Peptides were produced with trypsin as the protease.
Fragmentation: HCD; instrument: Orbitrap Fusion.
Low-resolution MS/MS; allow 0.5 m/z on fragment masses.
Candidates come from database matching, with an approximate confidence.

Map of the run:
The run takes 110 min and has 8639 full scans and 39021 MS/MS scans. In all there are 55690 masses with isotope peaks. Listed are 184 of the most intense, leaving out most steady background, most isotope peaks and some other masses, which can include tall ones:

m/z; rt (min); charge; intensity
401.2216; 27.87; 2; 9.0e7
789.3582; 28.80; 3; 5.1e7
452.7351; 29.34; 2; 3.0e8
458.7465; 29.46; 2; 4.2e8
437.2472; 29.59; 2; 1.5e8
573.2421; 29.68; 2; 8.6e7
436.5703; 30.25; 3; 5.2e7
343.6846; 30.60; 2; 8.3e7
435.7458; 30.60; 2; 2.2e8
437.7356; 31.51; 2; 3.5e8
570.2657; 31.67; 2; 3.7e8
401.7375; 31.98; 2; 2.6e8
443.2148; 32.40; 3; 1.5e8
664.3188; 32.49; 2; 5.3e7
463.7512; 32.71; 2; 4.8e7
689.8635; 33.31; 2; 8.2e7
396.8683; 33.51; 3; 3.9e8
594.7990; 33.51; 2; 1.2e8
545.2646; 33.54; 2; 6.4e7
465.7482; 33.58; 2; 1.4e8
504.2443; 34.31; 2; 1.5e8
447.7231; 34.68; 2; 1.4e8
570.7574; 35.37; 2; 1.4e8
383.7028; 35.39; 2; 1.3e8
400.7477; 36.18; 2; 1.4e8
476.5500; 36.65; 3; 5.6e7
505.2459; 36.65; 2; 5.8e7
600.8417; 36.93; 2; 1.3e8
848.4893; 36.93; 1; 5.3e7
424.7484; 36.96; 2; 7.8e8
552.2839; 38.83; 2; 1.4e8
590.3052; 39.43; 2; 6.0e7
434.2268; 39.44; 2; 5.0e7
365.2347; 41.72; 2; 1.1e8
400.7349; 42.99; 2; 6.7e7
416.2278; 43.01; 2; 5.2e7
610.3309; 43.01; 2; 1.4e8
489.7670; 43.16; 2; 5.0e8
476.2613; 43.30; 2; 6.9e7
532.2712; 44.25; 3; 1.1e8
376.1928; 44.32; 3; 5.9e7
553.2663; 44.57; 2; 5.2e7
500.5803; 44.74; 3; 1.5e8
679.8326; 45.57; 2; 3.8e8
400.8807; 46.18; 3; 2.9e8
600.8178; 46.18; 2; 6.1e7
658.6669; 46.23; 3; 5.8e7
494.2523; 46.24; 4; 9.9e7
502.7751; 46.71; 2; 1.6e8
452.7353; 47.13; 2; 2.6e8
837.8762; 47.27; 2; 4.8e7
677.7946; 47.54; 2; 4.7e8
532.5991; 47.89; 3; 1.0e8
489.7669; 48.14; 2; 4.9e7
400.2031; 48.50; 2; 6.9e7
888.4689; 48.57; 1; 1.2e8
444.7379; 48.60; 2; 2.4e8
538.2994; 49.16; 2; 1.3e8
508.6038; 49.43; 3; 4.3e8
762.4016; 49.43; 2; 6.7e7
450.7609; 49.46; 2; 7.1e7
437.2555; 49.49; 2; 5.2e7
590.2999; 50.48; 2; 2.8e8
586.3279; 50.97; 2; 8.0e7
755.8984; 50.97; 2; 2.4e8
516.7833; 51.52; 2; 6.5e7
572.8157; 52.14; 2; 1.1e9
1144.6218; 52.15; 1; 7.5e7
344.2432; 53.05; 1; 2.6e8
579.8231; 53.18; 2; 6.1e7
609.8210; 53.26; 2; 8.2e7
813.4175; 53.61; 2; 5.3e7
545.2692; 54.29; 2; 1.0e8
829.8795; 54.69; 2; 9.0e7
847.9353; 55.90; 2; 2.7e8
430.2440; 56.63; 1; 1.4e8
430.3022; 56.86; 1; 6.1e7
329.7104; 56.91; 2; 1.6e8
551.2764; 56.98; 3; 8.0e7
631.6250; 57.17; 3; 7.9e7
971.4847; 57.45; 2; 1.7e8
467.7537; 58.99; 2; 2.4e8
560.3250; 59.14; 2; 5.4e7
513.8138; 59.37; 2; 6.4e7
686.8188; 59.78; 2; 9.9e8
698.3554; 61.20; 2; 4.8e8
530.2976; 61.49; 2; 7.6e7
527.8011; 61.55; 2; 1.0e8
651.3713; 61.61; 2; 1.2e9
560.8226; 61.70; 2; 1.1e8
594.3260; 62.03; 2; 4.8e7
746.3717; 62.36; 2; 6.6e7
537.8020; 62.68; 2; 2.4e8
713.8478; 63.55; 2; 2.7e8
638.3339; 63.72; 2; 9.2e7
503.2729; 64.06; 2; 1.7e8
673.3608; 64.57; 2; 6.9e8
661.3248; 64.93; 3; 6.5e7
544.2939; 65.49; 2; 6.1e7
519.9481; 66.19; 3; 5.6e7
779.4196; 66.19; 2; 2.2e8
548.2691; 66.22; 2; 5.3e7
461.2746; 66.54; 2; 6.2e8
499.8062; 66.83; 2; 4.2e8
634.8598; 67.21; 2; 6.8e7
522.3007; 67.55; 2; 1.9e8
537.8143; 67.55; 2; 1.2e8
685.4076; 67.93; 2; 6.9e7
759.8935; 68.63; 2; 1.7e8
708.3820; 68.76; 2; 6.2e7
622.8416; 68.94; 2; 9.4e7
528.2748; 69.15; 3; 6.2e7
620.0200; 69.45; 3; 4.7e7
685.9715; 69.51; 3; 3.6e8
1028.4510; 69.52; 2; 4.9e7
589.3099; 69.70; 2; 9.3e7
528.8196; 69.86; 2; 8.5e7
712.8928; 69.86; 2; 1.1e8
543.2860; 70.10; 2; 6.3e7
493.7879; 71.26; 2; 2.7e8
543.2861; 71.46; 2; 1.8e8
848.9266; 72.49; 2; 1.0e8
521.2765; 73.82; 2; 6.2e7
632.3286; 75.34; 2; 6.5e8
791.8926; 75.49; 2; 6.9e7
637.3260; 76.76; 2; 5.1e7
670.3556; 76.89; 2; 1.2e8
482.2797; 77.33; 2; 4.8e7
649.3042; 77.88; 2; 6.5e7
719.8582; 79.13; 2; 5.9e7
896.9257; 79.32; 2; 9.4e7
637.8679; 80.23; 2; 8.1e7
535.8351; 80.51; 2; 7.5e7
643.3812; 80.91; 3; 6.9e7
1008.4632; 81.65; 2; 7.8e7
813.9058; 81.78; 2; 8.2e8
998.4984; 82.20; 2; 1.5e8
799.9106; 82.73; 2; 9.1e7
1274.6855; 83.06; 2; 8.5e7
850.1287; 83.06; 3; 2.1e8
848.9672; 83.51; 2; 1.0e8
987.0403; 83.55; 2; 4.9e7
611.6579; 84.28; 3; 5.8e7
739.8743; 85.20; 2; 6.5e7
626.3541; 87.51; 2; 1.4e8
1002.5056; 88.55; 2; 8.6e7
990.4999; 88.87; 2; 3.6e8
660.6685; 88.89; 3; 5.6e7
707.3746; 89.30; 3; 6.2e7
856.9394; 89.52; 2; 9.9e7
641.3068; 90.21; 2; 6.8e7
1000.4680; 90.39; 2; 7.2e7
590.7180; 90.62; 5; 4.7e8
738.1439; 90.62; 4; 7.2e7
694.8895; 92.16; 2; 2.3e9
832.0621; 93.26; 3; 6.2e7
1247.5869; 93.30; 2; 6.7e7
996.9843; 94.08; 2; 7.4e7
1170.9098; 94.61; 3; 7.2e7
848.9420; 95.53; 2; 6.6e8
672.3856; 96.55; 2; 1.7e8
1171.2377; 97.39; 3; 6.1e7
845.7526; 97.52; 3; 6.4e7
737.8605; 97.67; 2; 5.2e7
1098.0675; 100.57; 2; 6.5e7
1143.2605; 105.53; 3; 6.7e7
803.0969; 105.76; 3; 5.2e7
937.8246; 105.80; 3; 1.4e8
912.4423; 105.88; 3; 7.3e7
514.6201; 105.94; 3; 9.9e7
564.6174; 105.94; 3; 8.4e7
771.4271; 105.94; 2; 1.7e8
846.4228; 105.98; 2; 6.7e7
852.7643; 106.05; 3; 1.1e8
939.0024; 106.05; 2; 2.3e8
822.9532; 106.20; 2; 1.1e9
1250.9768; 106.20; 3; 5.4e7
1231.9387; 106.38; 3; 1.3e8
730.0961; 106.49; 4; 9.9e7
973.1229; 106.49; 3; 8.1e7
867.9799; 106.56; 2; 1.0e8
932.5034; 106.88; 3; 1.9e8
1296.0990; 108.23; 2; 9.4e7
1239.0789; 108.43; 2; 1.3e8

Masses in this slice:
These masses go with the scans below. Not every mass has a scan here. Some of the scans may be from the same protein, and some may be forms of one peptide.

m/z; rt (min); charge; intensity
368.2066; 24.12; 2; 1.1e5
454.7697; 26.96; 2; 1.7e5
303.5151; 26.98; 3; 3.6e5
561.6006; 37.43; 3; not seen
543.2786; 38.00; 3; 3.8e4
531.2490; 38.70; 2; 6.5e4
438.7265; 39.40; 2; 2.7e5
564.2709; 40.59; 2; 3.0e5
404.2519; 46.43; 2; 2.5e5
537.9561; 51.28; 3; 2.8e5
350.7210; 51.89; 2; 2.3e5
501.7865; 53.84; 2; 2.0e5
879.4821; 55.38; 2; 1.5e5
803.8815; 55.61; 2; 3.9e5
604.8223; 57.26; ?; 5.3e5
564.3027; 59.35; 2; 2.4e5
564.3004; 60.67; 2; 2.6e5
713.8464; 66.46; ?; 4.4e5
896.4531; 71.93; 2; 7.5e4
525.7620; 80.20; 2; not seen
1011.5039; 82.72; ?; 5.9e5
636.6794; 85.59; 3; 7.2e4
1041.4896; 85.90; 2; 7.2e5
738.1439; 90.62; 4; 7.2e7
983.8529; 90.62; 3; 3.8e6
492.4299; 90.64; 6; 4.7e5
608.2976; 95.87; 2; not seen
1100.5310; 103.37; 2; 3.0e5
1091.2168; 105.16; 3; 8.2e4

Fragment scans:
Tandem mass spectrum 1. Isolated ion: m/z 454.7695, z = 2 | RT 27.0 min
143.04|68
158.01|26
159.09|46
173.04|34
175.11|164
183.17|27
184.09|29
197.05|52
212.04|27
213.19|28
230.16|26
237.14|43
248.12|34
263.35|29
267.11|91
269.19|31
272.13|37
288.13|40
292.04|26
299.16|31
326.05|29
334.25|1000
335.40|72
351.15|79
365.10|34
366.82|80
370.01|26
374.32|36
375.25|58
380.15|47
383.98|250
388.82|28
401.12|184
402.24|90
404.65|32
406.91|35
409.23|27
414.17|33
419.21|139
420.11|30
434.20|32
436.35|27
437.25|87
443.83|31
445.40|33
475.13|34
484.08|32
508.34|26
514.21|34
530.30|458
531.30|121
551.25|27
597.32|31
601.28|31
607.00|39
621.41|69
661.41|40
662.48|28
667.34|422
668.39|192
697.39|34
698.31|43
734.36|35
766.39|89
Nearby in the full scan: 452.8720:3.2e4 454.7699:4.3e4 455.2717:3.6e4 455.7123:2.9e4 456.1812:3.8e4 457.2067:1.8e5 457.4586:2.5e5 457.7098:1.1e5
Fragment matches: y1 +R (175.11) | y2 +L (288.13) | y3 +L (401.12) | y4 +E (530.30) | y5 +H (667.34) | y5++ (334.25) | y7++ +GL (419.21) | b5 (508.34) | b6 +L (621.41) | b7 +L (734.36) | y4 13C (531.30) | y5 13C (668.39)
Shortlist:
#1 AGLHELLR (strong, 95%)

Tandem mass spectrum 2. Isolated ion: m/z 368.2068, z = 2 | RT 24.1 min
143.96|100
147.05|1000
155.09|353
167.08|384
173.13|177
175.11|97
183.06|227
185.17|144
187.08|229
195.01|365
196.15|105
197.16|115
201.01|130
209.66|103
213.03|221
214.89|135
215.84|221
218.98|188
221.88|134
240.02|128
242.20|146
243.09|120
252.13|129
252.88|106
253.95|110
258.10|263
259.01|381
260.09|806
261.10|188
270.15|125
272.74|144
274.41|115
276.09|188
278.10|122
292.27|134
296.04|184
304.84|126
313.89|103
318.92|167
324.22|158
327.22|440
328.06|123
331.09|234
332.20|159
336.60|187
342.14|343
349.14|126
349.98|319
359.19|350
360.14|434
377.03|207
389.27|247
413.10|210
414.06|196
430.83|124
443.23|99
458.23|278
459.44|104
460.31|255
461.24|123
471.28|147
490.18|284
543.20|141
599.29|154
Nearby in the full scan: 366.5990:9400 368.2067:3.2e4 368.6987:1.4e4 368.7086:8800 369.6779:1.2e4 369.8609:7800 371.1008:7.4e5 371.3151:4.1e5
Fragment matches: y1 +K (147.05) | y4 +TIV (460.31) | b2 +MS (218.98) | b3 +G (276.09) | b4 +T (377.03) | b5 +I (490.18) | b2-H2O (201.01) | b3-H2O (258.10)
Shortlist:
#1 MSGTIVK (weak, 45%)
#2 SSMVALK (very weak, 20%)

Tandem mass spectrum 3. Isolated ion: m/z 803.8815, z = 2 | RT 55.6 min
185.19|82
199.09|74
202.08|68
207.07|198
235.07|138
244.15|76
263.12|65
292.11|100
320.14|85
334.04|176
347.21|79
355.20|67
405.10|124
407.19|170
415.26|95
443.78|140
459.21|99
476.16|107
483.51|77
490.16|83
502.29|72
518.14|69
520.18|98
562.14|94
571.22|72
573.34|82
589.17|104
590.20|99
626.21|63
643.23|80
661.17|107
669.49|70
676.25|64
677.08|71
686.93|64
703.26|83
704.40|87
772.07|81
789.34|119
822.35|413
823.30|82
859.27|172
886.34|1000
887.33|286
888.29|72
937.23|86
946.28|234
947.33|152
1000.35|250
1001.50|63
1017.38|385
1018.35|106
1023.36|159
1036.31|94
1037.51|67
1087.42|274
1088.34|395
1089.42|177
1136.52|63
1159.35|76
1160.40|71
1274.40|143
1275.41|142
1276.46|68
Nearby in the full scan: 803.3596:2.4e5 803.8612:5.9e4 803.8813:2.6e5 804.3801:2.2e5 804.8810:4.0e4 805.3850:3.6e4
Fragment matches: y2 +PK (244.15) | y4 +GN (415.26) | y5 +M[Oxidation] (562.14) | y6 +V (661.17) | y8 +GA (789.34) | y9 +P (886.34) | y9++ (443.78) | y10 +N (1000.35) | y11 +S (1087.42) | y14++ +GDL (686.93) | b2 +SF (235.07) | b3 +G (292.11) | b4 +D (407.19) | b5 +L (520.18) | b10 (946.28) | y6-H2O (643.23) | b6-H2O (589.17) | b7-H2O (703.26) | a2 (207.07) | a11 (1017.38) | y9 13C (887.33) | b10 13C (947.33) | y10 13C (1001.50)
Shortlist:
#1 SFGDLSNPGAVM[Oxidation]GNPK (very strong, 99%)

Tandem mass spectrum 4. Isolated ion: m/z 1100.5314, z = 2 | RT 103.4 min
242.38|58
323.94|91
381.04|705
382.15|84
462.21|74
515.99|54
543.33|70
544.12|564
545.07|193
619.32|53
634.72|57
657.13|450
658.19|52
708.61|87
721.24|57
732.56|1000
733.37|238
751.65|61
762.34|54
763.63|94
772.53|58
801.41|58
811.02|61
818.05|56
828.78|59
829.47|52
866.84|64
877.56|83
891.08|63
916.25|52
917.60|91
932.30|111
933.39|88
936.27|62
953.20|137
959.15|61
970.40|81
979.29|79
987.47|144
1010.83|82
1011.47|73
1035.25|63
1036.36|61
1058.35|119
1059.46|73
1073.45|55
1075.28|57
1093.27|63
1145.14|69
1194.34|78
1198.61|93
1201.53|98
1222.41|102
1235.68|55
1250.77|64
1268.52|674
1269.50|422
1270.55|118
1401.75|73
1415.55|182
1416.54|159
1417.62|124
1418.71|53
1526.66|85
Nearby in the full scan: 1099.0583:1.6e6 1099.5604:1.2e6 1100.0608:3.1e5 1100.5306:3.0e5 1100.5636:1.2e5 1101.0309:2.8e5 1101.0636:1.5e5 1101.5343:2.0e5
Fragment matches: none made
Shortlist: none found

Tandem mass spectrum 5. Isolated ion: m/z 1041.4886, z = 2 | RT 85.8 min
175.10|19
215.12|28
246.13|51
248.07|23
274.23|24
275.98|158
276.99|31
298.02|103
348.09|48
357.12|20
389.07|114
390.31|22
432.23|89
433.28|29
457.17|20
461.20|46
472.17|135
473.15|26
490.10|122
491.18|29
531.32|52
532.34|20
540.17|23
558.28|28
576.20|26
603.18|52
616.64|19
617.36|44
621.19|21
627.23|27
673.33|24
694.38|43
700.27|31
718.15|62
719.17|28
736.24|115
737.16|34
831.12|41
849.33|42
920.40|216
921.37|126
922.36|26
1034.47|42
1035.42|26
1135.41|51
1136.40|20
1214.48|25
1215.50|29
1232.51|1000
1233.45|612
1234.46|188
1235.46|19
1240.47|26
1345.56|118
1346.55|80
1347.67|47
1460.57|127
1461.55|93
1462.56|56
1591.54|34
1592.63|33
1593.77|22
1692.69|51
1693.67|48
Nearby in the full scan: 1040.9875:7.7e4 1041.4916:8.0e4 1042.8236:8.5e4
Fragment matches: y1 +R (175.10) | y2 +A (246.13) | y4 +SV (432.23) | y5 +V (531.32) | y6 +Y (694.38) | y8 +PE (920.40) | y9 +N (1034.47) | y10 +T (1135.41) | y11 +P (1232.51) | y12 +L (1345.56) | y12++ (673.33) | y13 +D (1460.57) | y14 +M (1591.54) | y15 +T (1692.69) | b2 +DC[Carbamidomethyl] (275.98) | b3 +I (389.07) | b4 +T (490.10) | b5 +M (621.19) | b6 +D (736.24) | b7 +L (849.33) | y11-H2O (1214.48) | y11-NH3 (1215.50) | b4-H2O (472.17) | b5-H2O (603.18) | b6-H2O (718.15) | b7-H2O (831.12) | b11-H2O (1240.47) | a2 (248.07) | y4 13C (433.28) | b4-H2O 13C (473.15) | b4 13C (491.18) | y5 13C (532.34) | b6-H2O 13C (719.17) | b6 13C (737.16) | y8 13C (921.37) | y9 13C (1035.42) | y10 13C (1136.40) | y11 13C (1233.45) | y12 13C (1346.55) | y13 13C (1461.55) | y14 13C (1592.63) | y15 13C (1693.67)
Shortlist:
#1 DC[Carbamidomethyl]ITMDLPTNPEYVSVAR selected as M+1 (strong, 90%)

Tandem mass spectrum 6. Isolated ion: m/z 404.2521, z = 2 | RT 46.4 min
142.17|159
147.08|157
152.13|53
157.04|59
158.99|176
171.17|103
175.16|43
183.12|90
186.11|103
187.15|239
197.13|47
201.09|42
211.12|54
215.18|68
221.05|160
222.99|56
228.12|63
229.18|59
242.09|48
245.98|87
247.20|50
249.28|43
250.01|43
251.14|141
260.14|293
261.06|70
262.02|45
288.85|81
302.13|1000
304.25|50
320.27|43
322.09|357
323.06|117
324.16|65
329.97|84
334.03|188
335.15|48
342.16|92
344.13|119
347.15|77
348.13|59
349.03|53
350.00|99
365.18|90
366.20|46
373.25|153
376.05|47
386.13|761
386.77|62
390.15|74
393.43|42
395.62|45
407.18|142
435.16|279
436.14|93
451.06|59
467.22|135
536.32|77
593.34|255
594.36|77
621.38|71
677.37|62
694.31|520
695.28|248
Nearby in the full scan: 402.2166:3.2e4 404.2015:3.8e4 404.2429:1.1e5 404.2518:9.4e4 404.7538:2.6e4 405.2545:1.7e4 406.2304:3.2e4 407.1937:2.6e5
Fragment matches: y1 +K (147.08) | y2 +I (260.14) | y3 +I (373.25) | y4 +Y (536.32) | y5 +G (593.34) | y6 +T (694.31) | b2 +IT (215.18) | b4 +GY (435.16) | y6-NH3 (677.37) | b2-H2O (197.13) | a2 (187.15) | a4 (407.18) | b4 13C (436.14) | y5 13C (594.36) | y6 13C (695.28)
Shortlist:
#1 ITGYIIK (strong, 95%)

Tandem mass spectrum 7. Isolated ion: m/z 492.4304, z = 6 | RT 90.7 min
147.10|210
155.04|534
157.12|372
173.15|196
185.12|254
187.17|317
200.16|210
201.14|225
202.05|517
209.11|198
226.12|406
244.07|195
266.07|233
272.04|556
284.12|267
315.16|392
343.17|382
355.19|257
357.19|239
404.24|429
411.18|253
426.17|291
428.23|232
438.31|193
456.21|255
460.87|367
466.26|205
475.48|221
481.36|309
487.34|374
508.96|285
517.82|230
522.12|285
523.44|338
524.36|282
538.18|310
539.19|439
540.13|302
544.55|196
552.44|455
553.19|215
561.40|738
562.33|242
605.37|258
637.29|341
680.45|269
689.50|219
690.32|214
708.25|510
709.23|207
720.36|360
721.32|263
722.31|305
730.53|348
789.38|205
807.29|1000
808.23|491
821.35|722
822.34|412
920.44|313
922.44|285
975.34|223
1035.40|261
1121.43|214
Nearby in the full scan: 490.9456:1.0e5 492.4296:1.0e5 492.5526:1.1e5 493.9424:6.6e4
Fragment matches: y1 +K (147.10) | y2 +H (284.12) | y3 +A (355.19) | y5 +LH (605.37) | y6 +D (720.36) | y7 +S (807.29) | y7++ (404.24) | y8 +L (920.44) | y8++ (460.87) | y10 +SN (1121.43) | y10++ (561.40) | y14++ (730.53) | y14+++ (487.34) | b2 +VG (157.12) | b3 +D (272.04) | b4 +A (343.17) | b5 +L (456.21) | b14++ (689.50) | y2-H2O (266.07) | y7-H2O (789.38) | b14-H2O++ (680.45) | a3 (244.07) | a5 (428.23) | b11++ or y9++ (517.82) | y7 13C (808.23)
Shortlist:
#1 VGDALTLAVGHLDDLPGALSNLSDLHAHK (very strong, 99%)

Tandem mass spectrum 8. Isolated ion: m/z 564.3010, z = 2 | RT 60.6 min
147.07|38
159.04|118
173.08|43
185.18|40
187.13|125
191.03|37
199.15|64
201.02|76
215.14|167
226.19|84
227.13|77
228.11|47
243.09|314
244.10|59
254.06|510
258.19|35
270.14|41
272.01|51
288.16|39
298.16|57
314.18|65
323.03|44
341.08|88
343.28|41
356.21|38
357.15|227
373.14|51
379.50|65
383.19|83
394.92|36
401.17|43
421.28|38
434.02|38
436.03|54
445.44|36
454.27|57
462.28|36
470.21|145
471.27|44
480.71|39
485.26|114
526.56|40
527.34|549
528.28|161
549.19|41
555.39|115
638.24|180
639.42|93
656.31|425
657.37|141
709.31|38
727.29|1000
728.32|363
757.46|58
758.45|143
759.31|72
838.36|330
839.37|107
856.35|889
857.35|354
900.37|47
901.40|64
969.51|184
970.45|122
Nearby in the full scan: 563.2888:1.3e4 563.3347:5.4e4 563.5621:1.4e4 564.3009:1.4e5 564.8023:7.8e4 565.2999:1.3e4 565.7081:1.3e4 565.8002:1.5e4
Fragment matches: y3 +APR (343.28) | y6 +KQQ (727.29) | y7 +E (856.35) | b3 +DRE (401.17) | y6-H2O (709.31) | b3-H2O (383.19) | b7-H2O (838.36) | a3 (373.14) | b2-H2O or y2-H2O (254.06) | prec-H2O++ (555.39) | y6 13C (728.32) | y7 13C (857.35)
Shortlist:
#1 DREKQQAPR (strong, 95%)

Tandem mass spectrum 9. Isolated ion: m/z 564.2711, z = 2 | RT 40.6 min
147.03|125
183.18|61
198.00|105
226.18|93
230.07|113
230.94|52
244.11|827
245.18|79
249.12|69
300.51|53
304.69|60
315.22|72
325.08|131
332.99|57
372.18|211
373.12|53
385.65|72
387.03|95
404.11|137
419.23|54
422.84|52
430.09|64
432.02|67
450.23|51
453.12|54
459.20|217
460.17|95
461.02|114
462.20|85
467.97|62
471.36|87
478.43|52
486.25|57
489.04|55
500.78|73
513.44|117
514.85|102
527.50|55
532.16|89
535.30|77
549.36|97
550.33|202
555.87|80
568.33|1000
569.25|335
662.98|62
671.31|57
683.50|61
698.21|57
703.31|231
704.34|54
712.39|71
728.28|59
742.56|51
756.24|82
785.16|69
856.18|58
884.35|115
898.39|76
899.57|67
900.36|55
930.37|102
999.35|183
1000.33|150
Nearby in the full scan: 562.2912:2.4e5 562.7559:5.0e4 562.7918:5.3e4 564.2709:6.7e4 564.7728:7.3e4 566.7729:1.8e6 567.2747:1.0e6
Fragment matches: y1 +K (147.03) | y2 +P (244.11) | y5 +AVG (471.36) | y8 +MPG (756.24) | b3 +GC[Carbamidomethyl]P (315.22) | b4 +G (372.18) | b8 (728.28) | b10 +VG (884.35) | y2-H2O (226.18) | b4 13C (373.12)
Shortlist:
#1 GC[Carbamidomethyl]PGMPGAVGPK (weak, 60%)

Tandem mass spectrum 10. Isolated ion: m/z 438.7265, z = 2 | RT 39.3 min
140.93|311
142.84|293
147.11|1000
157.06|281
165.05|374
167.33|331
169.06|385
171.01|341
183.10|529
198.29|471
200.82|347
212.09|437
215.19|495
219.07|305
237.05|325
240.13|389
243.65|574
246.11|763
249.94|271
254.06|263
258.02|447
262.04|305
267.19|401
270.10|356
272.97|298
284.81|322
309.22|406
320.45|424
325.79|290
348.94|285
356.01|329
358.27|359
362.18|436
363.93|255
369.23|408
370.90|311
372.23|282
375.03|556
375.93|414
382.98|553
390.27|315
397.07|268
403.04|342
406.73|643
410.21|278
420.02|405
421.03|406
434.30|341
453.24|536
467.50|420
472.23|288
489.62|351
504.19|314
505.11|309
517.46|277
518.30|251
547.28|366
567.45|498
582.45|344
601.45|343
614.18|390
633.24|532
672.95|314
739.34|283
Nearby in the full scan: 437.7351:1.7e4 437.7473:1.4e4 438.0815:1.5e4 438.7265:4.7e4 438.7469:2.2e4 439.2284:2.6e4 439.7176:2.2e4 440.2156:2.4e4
Fragment matches: y1 +K (147.11) | y2 +V (246.11) | y3 +E (375.03) | y4 +E (504.19) | y5 +E (633.24)
Shortlist:
#1 RSEEEVK (weak, 50%)

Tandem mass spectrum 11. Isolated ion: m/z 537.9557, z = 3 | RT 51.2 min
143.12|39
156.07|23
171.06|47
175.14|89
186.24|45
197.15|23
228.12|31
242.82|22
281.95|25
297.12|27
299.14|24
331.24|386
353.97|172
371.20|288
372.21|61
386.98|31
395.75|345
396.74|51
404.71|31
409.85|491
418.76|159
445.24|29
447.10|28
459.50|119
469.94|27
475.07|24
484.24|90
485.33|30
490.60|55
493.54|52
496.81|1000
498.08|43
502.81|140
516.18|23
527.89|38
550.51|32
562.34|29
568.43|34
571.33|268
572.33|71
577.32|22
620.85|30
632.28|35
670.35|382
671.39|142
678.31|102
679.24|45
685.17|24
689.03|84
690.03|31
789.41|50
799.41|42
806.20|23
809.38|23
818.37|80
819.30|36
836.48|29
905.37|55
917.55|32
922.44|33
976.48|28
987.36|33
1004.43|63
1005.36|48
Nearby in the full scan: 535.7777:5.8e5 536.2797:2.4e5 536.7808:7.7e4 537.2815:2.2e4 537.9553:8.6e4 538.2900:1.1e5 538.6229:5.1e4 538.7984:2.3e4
Fragment matches: none made
Shortlist: unassigned

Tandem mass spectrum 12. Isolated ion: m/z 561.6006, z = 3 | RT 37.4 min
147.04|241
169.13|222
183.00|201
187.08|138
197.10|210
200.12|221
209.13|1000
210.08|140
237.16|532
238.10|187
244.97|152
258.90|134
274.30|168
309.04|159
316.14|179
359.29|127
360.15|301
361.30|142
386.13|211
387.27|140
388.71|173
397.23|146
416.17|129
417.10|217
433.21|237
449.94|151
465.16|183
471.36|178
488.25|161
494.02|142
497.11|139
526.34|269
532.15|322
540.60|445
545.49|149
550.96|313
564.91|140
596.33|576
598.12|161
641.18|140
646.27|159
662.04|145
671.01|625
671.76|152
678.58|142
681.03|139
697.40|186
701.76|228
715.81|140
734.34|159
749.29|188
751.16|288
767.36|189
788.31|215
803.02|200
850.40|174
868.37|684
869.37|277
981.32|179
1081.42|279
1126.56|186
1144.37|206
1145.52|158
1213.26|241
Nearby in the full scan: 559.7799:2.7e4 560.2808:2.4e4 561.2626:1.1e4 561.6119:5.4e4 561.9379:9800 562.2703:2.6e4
Fragment matches: none made
Shortlist: none found

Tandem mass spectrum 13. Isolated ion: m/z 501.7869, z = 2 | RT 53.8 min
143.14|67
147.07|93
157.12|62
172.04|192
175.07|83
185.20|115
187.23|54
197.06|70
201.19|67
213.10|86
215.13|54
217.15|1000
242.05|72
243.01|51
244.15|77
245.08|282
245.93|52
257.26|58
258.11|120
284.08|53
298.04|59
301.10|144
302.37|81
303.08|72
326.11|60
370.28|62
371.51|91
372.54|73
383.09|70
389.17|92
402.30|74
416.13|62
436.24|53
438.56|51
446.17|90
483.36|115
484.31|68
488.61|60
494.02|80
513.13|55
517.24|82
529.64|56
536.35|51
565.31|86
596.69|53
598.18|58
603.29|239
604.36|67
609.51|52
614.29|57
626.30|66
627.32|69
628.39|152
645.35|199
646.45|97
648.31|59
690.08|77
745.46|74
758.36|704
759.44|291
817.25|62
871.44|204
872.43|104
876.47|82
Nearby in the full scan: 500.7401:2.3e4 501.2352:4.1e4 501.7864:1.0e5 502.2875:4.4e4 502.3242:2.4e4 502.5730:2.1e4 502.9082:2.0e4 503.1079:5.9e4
Fragment matches: y1 +K (147.07) | y2 +P (244.15) | y6 (645.35) | y7 +L (758.36) | y8 +L (871.44) | y8++ (436.24) | b2 +ML (245.08) | y6-H2O (627.32) | a2 (217.15) | y6 13C (646.45) | y8 13C (872.43)
Shortlist:
#1 MLLSSNIPK (very strong, 99%)

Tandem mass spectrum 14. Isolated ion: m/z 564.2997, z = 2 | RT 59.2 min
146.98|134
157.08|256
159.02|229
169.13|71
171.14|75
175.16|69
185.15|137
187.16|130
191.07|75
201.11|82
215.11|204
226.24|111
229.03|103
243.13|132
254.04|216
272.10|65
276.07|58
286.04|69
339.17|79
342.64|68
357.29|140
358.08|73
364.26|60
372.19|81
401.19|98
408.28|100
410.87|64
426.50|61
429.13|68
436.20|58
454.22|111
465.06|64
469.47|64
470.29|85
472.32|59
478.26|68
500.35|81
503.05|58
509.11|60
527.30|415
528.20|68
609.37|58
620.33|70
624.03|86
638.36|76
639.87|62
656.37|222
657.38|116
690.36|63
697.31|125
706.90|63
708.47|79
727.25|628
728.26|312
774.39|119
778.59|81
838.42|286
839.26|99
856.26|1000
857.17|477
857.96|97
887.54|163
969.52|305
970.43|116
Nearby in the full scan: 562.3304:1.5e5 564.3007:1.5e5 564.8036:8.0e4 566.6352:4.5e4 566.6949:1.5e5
Fragment matches: y1 +R (175.16) | y6 (727.25) | y6++ (364.26) | b3 +DRE (401.19) | y1-H2O (157.08) | b2-H2O or y2-H2O (254.04) | b7-H2O or y7-H2O (838.42) | y7 or b7 (856.26) | y6 13C (728.26)
Shortlist:
#1 DREKQQAPR (weak, 60%)
#2 SSPEIQEPIK (very weak, 5%)

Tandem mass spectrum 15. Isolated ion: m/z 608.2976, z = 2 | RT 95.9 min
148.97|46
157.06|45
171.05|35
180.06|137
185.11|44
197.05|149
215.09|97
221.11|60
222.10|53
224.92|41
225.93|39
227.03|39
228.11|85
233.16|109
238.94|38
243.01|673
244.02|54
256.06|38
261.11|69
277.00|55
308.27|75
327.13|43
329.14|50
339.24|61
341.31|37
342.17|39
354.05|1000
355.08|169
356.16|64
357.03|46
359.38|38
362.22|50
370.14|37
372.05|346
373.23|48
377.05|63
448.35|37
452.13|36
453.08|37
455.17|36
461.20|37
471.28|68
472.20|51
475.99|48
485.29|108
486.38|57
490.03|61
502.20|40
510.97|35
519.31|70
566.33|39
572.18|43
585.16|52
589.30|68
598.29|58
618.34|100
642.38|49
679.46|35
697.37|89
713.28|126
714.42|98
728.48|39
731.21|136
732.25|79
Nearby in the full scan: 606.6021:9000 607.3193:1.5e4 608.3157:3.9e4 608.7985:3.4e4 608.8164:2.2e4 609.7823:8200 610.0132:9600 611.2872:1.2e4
Fragment matches: none made
Shortlist: unassigned

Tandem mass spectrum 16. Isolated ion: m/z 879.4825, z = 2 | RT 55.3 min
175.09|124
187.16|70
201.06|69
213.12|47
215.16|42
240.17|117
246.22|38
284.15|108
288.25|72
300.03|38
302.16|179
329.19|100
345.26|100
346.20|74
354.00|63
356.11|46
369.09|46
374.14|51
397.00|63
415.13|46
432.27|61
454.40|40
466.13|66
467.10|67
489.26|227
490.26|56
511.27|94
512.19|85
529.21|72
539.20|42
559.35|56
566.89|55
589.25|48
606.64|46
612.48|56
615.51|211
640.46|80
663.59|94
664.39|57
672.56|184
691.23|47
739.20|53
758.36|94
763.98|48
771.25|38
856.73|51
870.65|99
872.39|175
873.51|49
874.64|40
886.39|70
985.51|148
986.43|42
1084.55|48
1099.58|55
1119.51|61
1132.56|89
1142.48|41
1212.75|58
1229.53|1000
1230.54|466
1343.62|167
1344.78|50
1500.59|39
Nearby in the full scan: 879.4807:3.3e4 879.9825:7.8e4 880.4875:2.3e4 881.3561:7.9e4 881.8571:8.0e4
Fragment matches: y1 +R (175.09) | y10 (1229.53) | y10++ (615.51) | y12 +GG (1343.62) | y12++ (672.56) | b2 +WD (302.16) | b5 +IGG (529.21) | y8-NH3 (985.51) | y10-NH3 (1212.75) | b2-H2O (284.15) | b5-H2O (511.27) | b7-NH3 (739.20) | b12++ or y12-H2O++ (663.59) | prec-H2O++ (870.65) | y8-NH3 13C (986.43) | y10 13C (1230.54) | y12 13C (1344.78)
Shortlist:
#1 WDIGGVQKLLSKEER (moderate, 70%)

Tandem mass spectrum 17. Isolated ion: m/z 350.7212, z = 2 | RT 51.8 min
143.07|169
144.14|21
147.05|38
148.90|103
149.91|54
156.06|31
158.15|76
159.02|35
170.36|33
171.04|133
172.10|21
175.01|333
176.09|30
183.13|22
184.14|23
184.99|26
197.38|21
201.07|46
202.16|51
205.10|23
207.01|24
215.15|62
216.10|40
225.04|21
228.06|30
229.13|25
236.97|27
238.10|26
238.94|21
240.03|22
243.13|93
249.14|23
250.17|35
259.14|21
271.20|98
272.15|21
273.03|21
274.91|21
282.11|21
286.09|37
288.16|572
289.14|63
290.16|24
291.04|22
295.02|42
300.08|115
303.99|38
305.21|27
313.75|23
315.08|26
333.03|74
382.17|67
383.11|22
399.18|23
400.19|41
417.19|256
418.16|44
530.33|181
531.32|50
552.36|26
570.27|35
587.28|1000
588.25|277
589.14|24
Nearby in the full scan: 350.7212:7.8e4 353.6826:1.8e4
Fragment matches: y2 +GV (175.01) | y3 +I (288.16) | y5 +KN (530.33) | y6 +G (587.28) | b2 +IG (171.04) | y6-NH3 (570.27) | b3-NH3 (282.11) | a2 (143.07) | a3 (271.20) | y5 13C (531.32) | y6 13C (588.25)
Shortlist:
#1 IGKNIGV (weak, 40%)

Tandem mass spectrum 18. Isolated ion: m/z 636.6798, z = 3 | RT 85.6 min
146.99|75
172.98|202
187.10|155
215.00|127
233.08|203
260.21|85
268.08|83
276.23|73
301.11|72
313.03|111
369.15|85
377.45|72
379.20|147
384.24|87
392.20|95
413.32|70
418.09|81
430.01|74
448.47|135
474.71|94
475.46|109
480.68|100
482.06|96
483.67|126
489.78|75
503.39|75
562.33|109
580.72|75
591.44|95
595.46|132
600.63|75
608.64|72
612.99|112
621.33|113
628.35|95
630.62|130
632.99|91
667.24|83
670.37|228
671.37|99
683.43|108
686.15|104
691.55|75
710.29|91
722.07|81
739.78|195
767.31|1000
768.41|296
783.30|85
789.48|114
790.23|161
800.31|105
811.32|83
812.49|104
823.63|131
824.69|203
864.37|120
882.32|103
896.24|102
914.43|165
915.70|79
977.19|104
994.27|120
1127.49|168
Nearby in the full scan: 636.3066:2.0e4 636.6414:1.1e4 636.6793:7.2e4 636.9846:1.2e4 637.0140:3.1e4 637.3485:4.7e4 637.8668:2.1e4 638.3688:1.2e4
Fragment matches: y1 +K (146.99) | y2 +E (276.23) | y6 (670.37) | y7 +P (767.31) | y7++ (384.24) | y8 +F (914.43) | y10 +NV (1127.49) | y11++ +H (632.99) | y14++ +TIV (789.48) | b4-NH3 (313.03) | prec-H2O+++ (630.62) | y6 13C (671.37) | y7 13C (768.41)
Shortlist:
#1 NGSATIVHNVFPPALLEK selected as M+1 (moderate, 75%)
#2 [Gln->pyro-Glu]-QALTIVGTLPFTYMLEK (very weak, 15%)

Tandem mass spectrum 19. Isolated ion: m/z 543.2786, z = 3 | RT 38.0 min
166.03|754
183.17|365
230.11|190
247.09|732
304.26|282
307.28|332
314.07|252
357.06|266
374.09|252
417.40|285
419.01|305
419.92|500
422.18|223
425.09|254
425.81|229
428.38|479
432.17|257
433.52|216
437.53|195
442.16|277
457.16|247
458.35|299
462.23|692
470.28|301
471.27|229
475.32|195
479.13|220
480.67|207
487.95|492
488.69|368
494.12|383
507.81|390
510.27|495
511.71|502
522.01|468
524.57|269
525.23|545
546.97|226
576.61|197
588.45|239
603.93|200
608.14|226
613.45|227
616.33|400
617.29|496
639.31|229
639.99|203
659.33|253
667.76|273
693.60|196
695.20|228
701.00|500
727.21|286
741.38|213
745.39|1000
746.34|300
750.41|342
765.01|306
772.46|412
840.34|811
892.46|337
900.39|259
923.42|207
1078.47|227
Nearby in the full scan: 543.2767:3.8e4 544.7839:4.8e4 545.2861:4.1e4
Fragment matches: y5 (617.29) | y7 +GA (745.39) | y8 +F (892.46) | y9++ +E (511.71) | y10 +G (1078.47) | y14++ (701.00) | y15++ +V (750.41) | b5 (479.13) | y15-H2O++ (741.38) | b10-NH3 (923.42) | y2 or b7++ (304.26) | y7 13C (746.34)
Shortlist:
#1 KVGGHAGEFGAEALER (very strong, 99%)

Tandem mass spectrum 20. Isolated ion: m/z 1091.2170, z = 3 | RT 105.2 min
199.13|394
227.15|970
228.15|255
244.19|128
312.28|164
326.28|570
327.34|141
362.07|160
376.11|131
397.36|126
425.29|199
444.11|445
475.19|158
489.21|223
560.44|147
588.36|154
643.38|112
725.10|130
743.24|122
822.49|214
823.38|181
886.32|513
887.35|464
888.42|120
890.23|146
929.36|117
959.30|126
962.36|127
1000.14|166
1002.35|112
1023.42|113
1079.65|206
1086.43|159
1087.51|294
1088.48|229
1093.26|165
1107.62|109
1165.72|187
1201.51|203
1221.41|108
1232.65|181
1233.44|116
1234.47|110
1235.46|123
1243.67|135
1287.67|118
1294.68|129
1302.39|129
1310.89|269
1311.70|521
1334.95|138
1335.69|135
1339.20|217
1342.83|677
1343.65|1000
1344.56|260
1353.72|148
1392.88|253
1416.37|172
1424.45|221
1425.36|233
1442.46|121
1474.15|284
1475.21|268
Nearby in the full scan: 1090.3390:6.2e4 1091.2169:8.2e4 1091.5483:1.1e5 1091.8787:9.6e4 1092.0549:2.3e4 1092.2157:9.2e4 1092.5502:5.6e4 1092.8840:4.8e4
Relative to scan 3, the neutral mass is about 1664.88 Da heavier. Recurring here: that scan's y2, y9, y9++ and y11.
Fragment matches: y2 +PK (244.19) | y9 (886.32) | y9++ (444.11) | y11 +SN (1087.51) | y20++ (1086.43) | y22++ +TQ (1201.51) | y24++ +PW (1342.83) | y25++ +Y (1424.45) | y26++ +V (1474.15) | b2 +LL (227.15) | b3 +V (326.28) | b4 +V (425.29) | b5 +Y (588.36) | b18++ (1093.26) | y6-H2O (643.38) | a2 (199.13) | y11 13C (1088.48)
Shortlist:
#1 LLVVYPWTQRFFDSFGDLSNPGAVM[Oxidation]GNPK (strong, 90%)

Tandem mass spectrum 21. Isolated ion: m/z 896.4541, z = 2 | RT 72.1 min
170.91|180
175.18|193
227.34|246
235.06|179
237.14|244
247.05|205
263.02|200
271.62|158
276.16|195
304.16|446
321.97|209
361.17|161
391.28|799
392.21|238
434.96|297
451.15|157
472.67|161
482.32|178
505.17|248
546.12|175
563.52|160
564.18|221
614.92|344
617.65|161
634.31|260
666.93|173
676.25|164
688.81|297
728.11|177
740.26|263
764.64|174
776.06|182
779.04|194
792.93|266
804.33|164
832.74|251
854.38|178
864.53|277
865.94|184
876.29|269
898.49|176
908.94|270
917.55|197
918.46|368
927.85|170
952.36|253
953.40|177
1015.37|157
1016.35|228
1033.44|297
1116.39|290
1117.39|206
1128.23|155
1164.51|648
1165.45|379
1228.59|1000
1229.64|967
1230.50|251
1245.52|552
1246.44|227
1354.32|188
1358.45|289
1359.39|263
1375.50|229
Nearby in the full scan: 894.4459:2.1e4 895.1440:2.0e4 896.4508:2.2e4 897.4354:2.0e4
Fragment matches: none made
Shortlist: unassigned

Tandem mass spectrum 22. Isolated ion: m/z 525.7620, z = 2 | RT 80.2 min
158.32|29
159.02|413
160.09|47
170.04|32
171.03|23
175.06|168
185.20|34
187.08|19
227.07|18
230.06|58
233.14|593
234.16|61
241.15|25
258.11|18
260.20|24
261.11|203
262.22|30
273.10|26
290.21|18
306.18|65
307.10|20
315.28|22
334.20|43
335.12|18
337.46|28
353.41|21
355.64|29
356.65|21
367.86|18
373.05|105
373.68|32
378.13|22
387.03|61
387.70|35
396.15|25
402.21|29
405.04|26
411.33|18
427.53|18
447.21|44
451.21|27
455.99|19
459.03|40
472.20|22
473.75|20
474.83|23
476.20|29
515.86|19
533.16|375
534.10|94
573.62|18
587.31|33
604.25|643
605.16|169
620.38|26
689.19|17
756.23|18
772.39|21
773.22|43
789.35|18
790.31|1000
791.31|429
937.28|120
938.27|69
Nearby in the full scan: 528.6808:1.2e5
Fragment matches: none made
Shortlist: no reliable match

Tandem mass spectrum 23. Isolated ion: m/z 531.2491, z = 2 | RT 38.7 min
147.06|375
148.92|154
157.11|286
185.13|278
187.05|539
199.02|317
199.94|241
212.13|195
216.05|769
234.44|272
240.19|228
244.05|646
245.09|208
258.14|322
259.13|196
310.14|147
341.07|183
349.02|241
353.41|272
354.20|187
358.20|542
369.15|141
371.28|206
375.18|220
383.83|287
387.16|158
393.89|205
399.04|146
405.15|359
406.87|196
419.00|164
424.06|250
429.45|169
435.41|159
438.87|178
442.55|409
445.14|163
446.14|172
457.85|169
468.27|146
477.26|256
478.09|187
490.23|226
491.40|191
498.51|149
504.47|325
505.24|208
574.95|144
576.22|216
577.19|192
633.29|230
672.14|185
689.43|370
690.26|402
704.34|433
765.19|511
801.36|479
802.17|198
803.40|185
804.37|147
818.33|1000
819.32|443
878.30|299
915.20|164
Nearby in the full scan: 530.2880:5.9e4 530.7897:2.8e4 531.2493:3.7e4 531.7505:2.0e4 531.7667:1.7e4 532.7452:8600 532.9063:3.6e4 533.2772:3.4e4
Fragment matches: y1 +K (147.06) | y3 +EE (405.15) | y5 +EV (633.29) | y6 +A (704.34) | y7 +N (818.33) | b2 +GW (244.05) | b3 +N (358.20) | y2-H2O (258.14) | y3-H2O (387.16) | b3-NH3 (341.07) | a2 (216.05) | y7 13C (819.32)
Shortlist:
#1 GWNAEVEEK (strong, 95%)

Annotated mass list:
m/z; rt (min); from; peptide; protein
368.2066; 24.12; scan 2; MSGTIVK (only a guess); -
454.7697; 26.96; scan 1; AGLHELLR; -
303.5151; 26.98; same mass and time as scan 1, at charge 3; AGLHELLR; -
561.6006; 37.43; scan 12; unknown; -
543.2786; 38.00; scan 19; KVGGHAGEFGAEALER; -
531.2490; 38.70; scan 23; GWNAEVEEK; -
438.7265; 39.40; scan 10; RSEEEVK (uncertain); -
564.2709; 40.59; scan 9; GC[Carbamidomethyl]PGMPGAVGPK (uncertain); -
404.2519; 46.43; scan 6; ITGYIIK; -
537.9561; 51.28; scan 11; unknown; -
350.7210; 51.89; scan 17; IGKNIGV (only a guess); -
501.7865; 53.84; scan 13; MLLSSNIPK; -
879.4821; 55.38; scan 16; WDIGGVQKLLSKEER (uncertain); -
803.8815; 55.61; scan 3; SFGDLSNPGAVM[Oxidation]GNPK; -
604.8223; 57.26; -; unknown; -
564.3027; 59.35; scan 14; DREKQQAPR (uncertain); -
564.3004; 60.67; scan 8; DREKQQAPR; -
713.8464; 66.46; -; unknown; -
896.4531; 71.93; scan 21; unknown; -
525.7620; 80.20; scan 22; unknown; -
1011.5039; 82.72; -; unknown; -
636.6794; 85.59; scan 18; NGSATIVHNVFPPALLEK selected as M+1 (uncertain); Electron transfer flavoprotein small subunit (D6GU07), if the peptide is right
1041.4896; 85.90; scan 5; DC[Carbamidomethyl]ITMDLPTNPEYVSVAR selected as M+1; Anti-sigma B factor (D6GSU2)
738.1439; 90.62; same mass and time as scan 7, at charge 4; VGDALTLAVGHLDDLPGALSNLSDLHAHK; -
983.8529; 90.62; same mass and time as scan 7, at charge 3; VGDALTLAVGHLDDLPGALSNLSDLHAHK; -
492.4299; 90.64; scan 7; VGDALTLAVGHLDDLPGALSNLSDLHAHK; -
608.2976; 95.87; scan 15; unknown; -
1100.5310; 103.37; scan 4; unknown; -
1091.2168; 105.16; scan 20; LLVVYPWTQRFFDSFGDLSNPGAVM[Oxidation]GNPK; -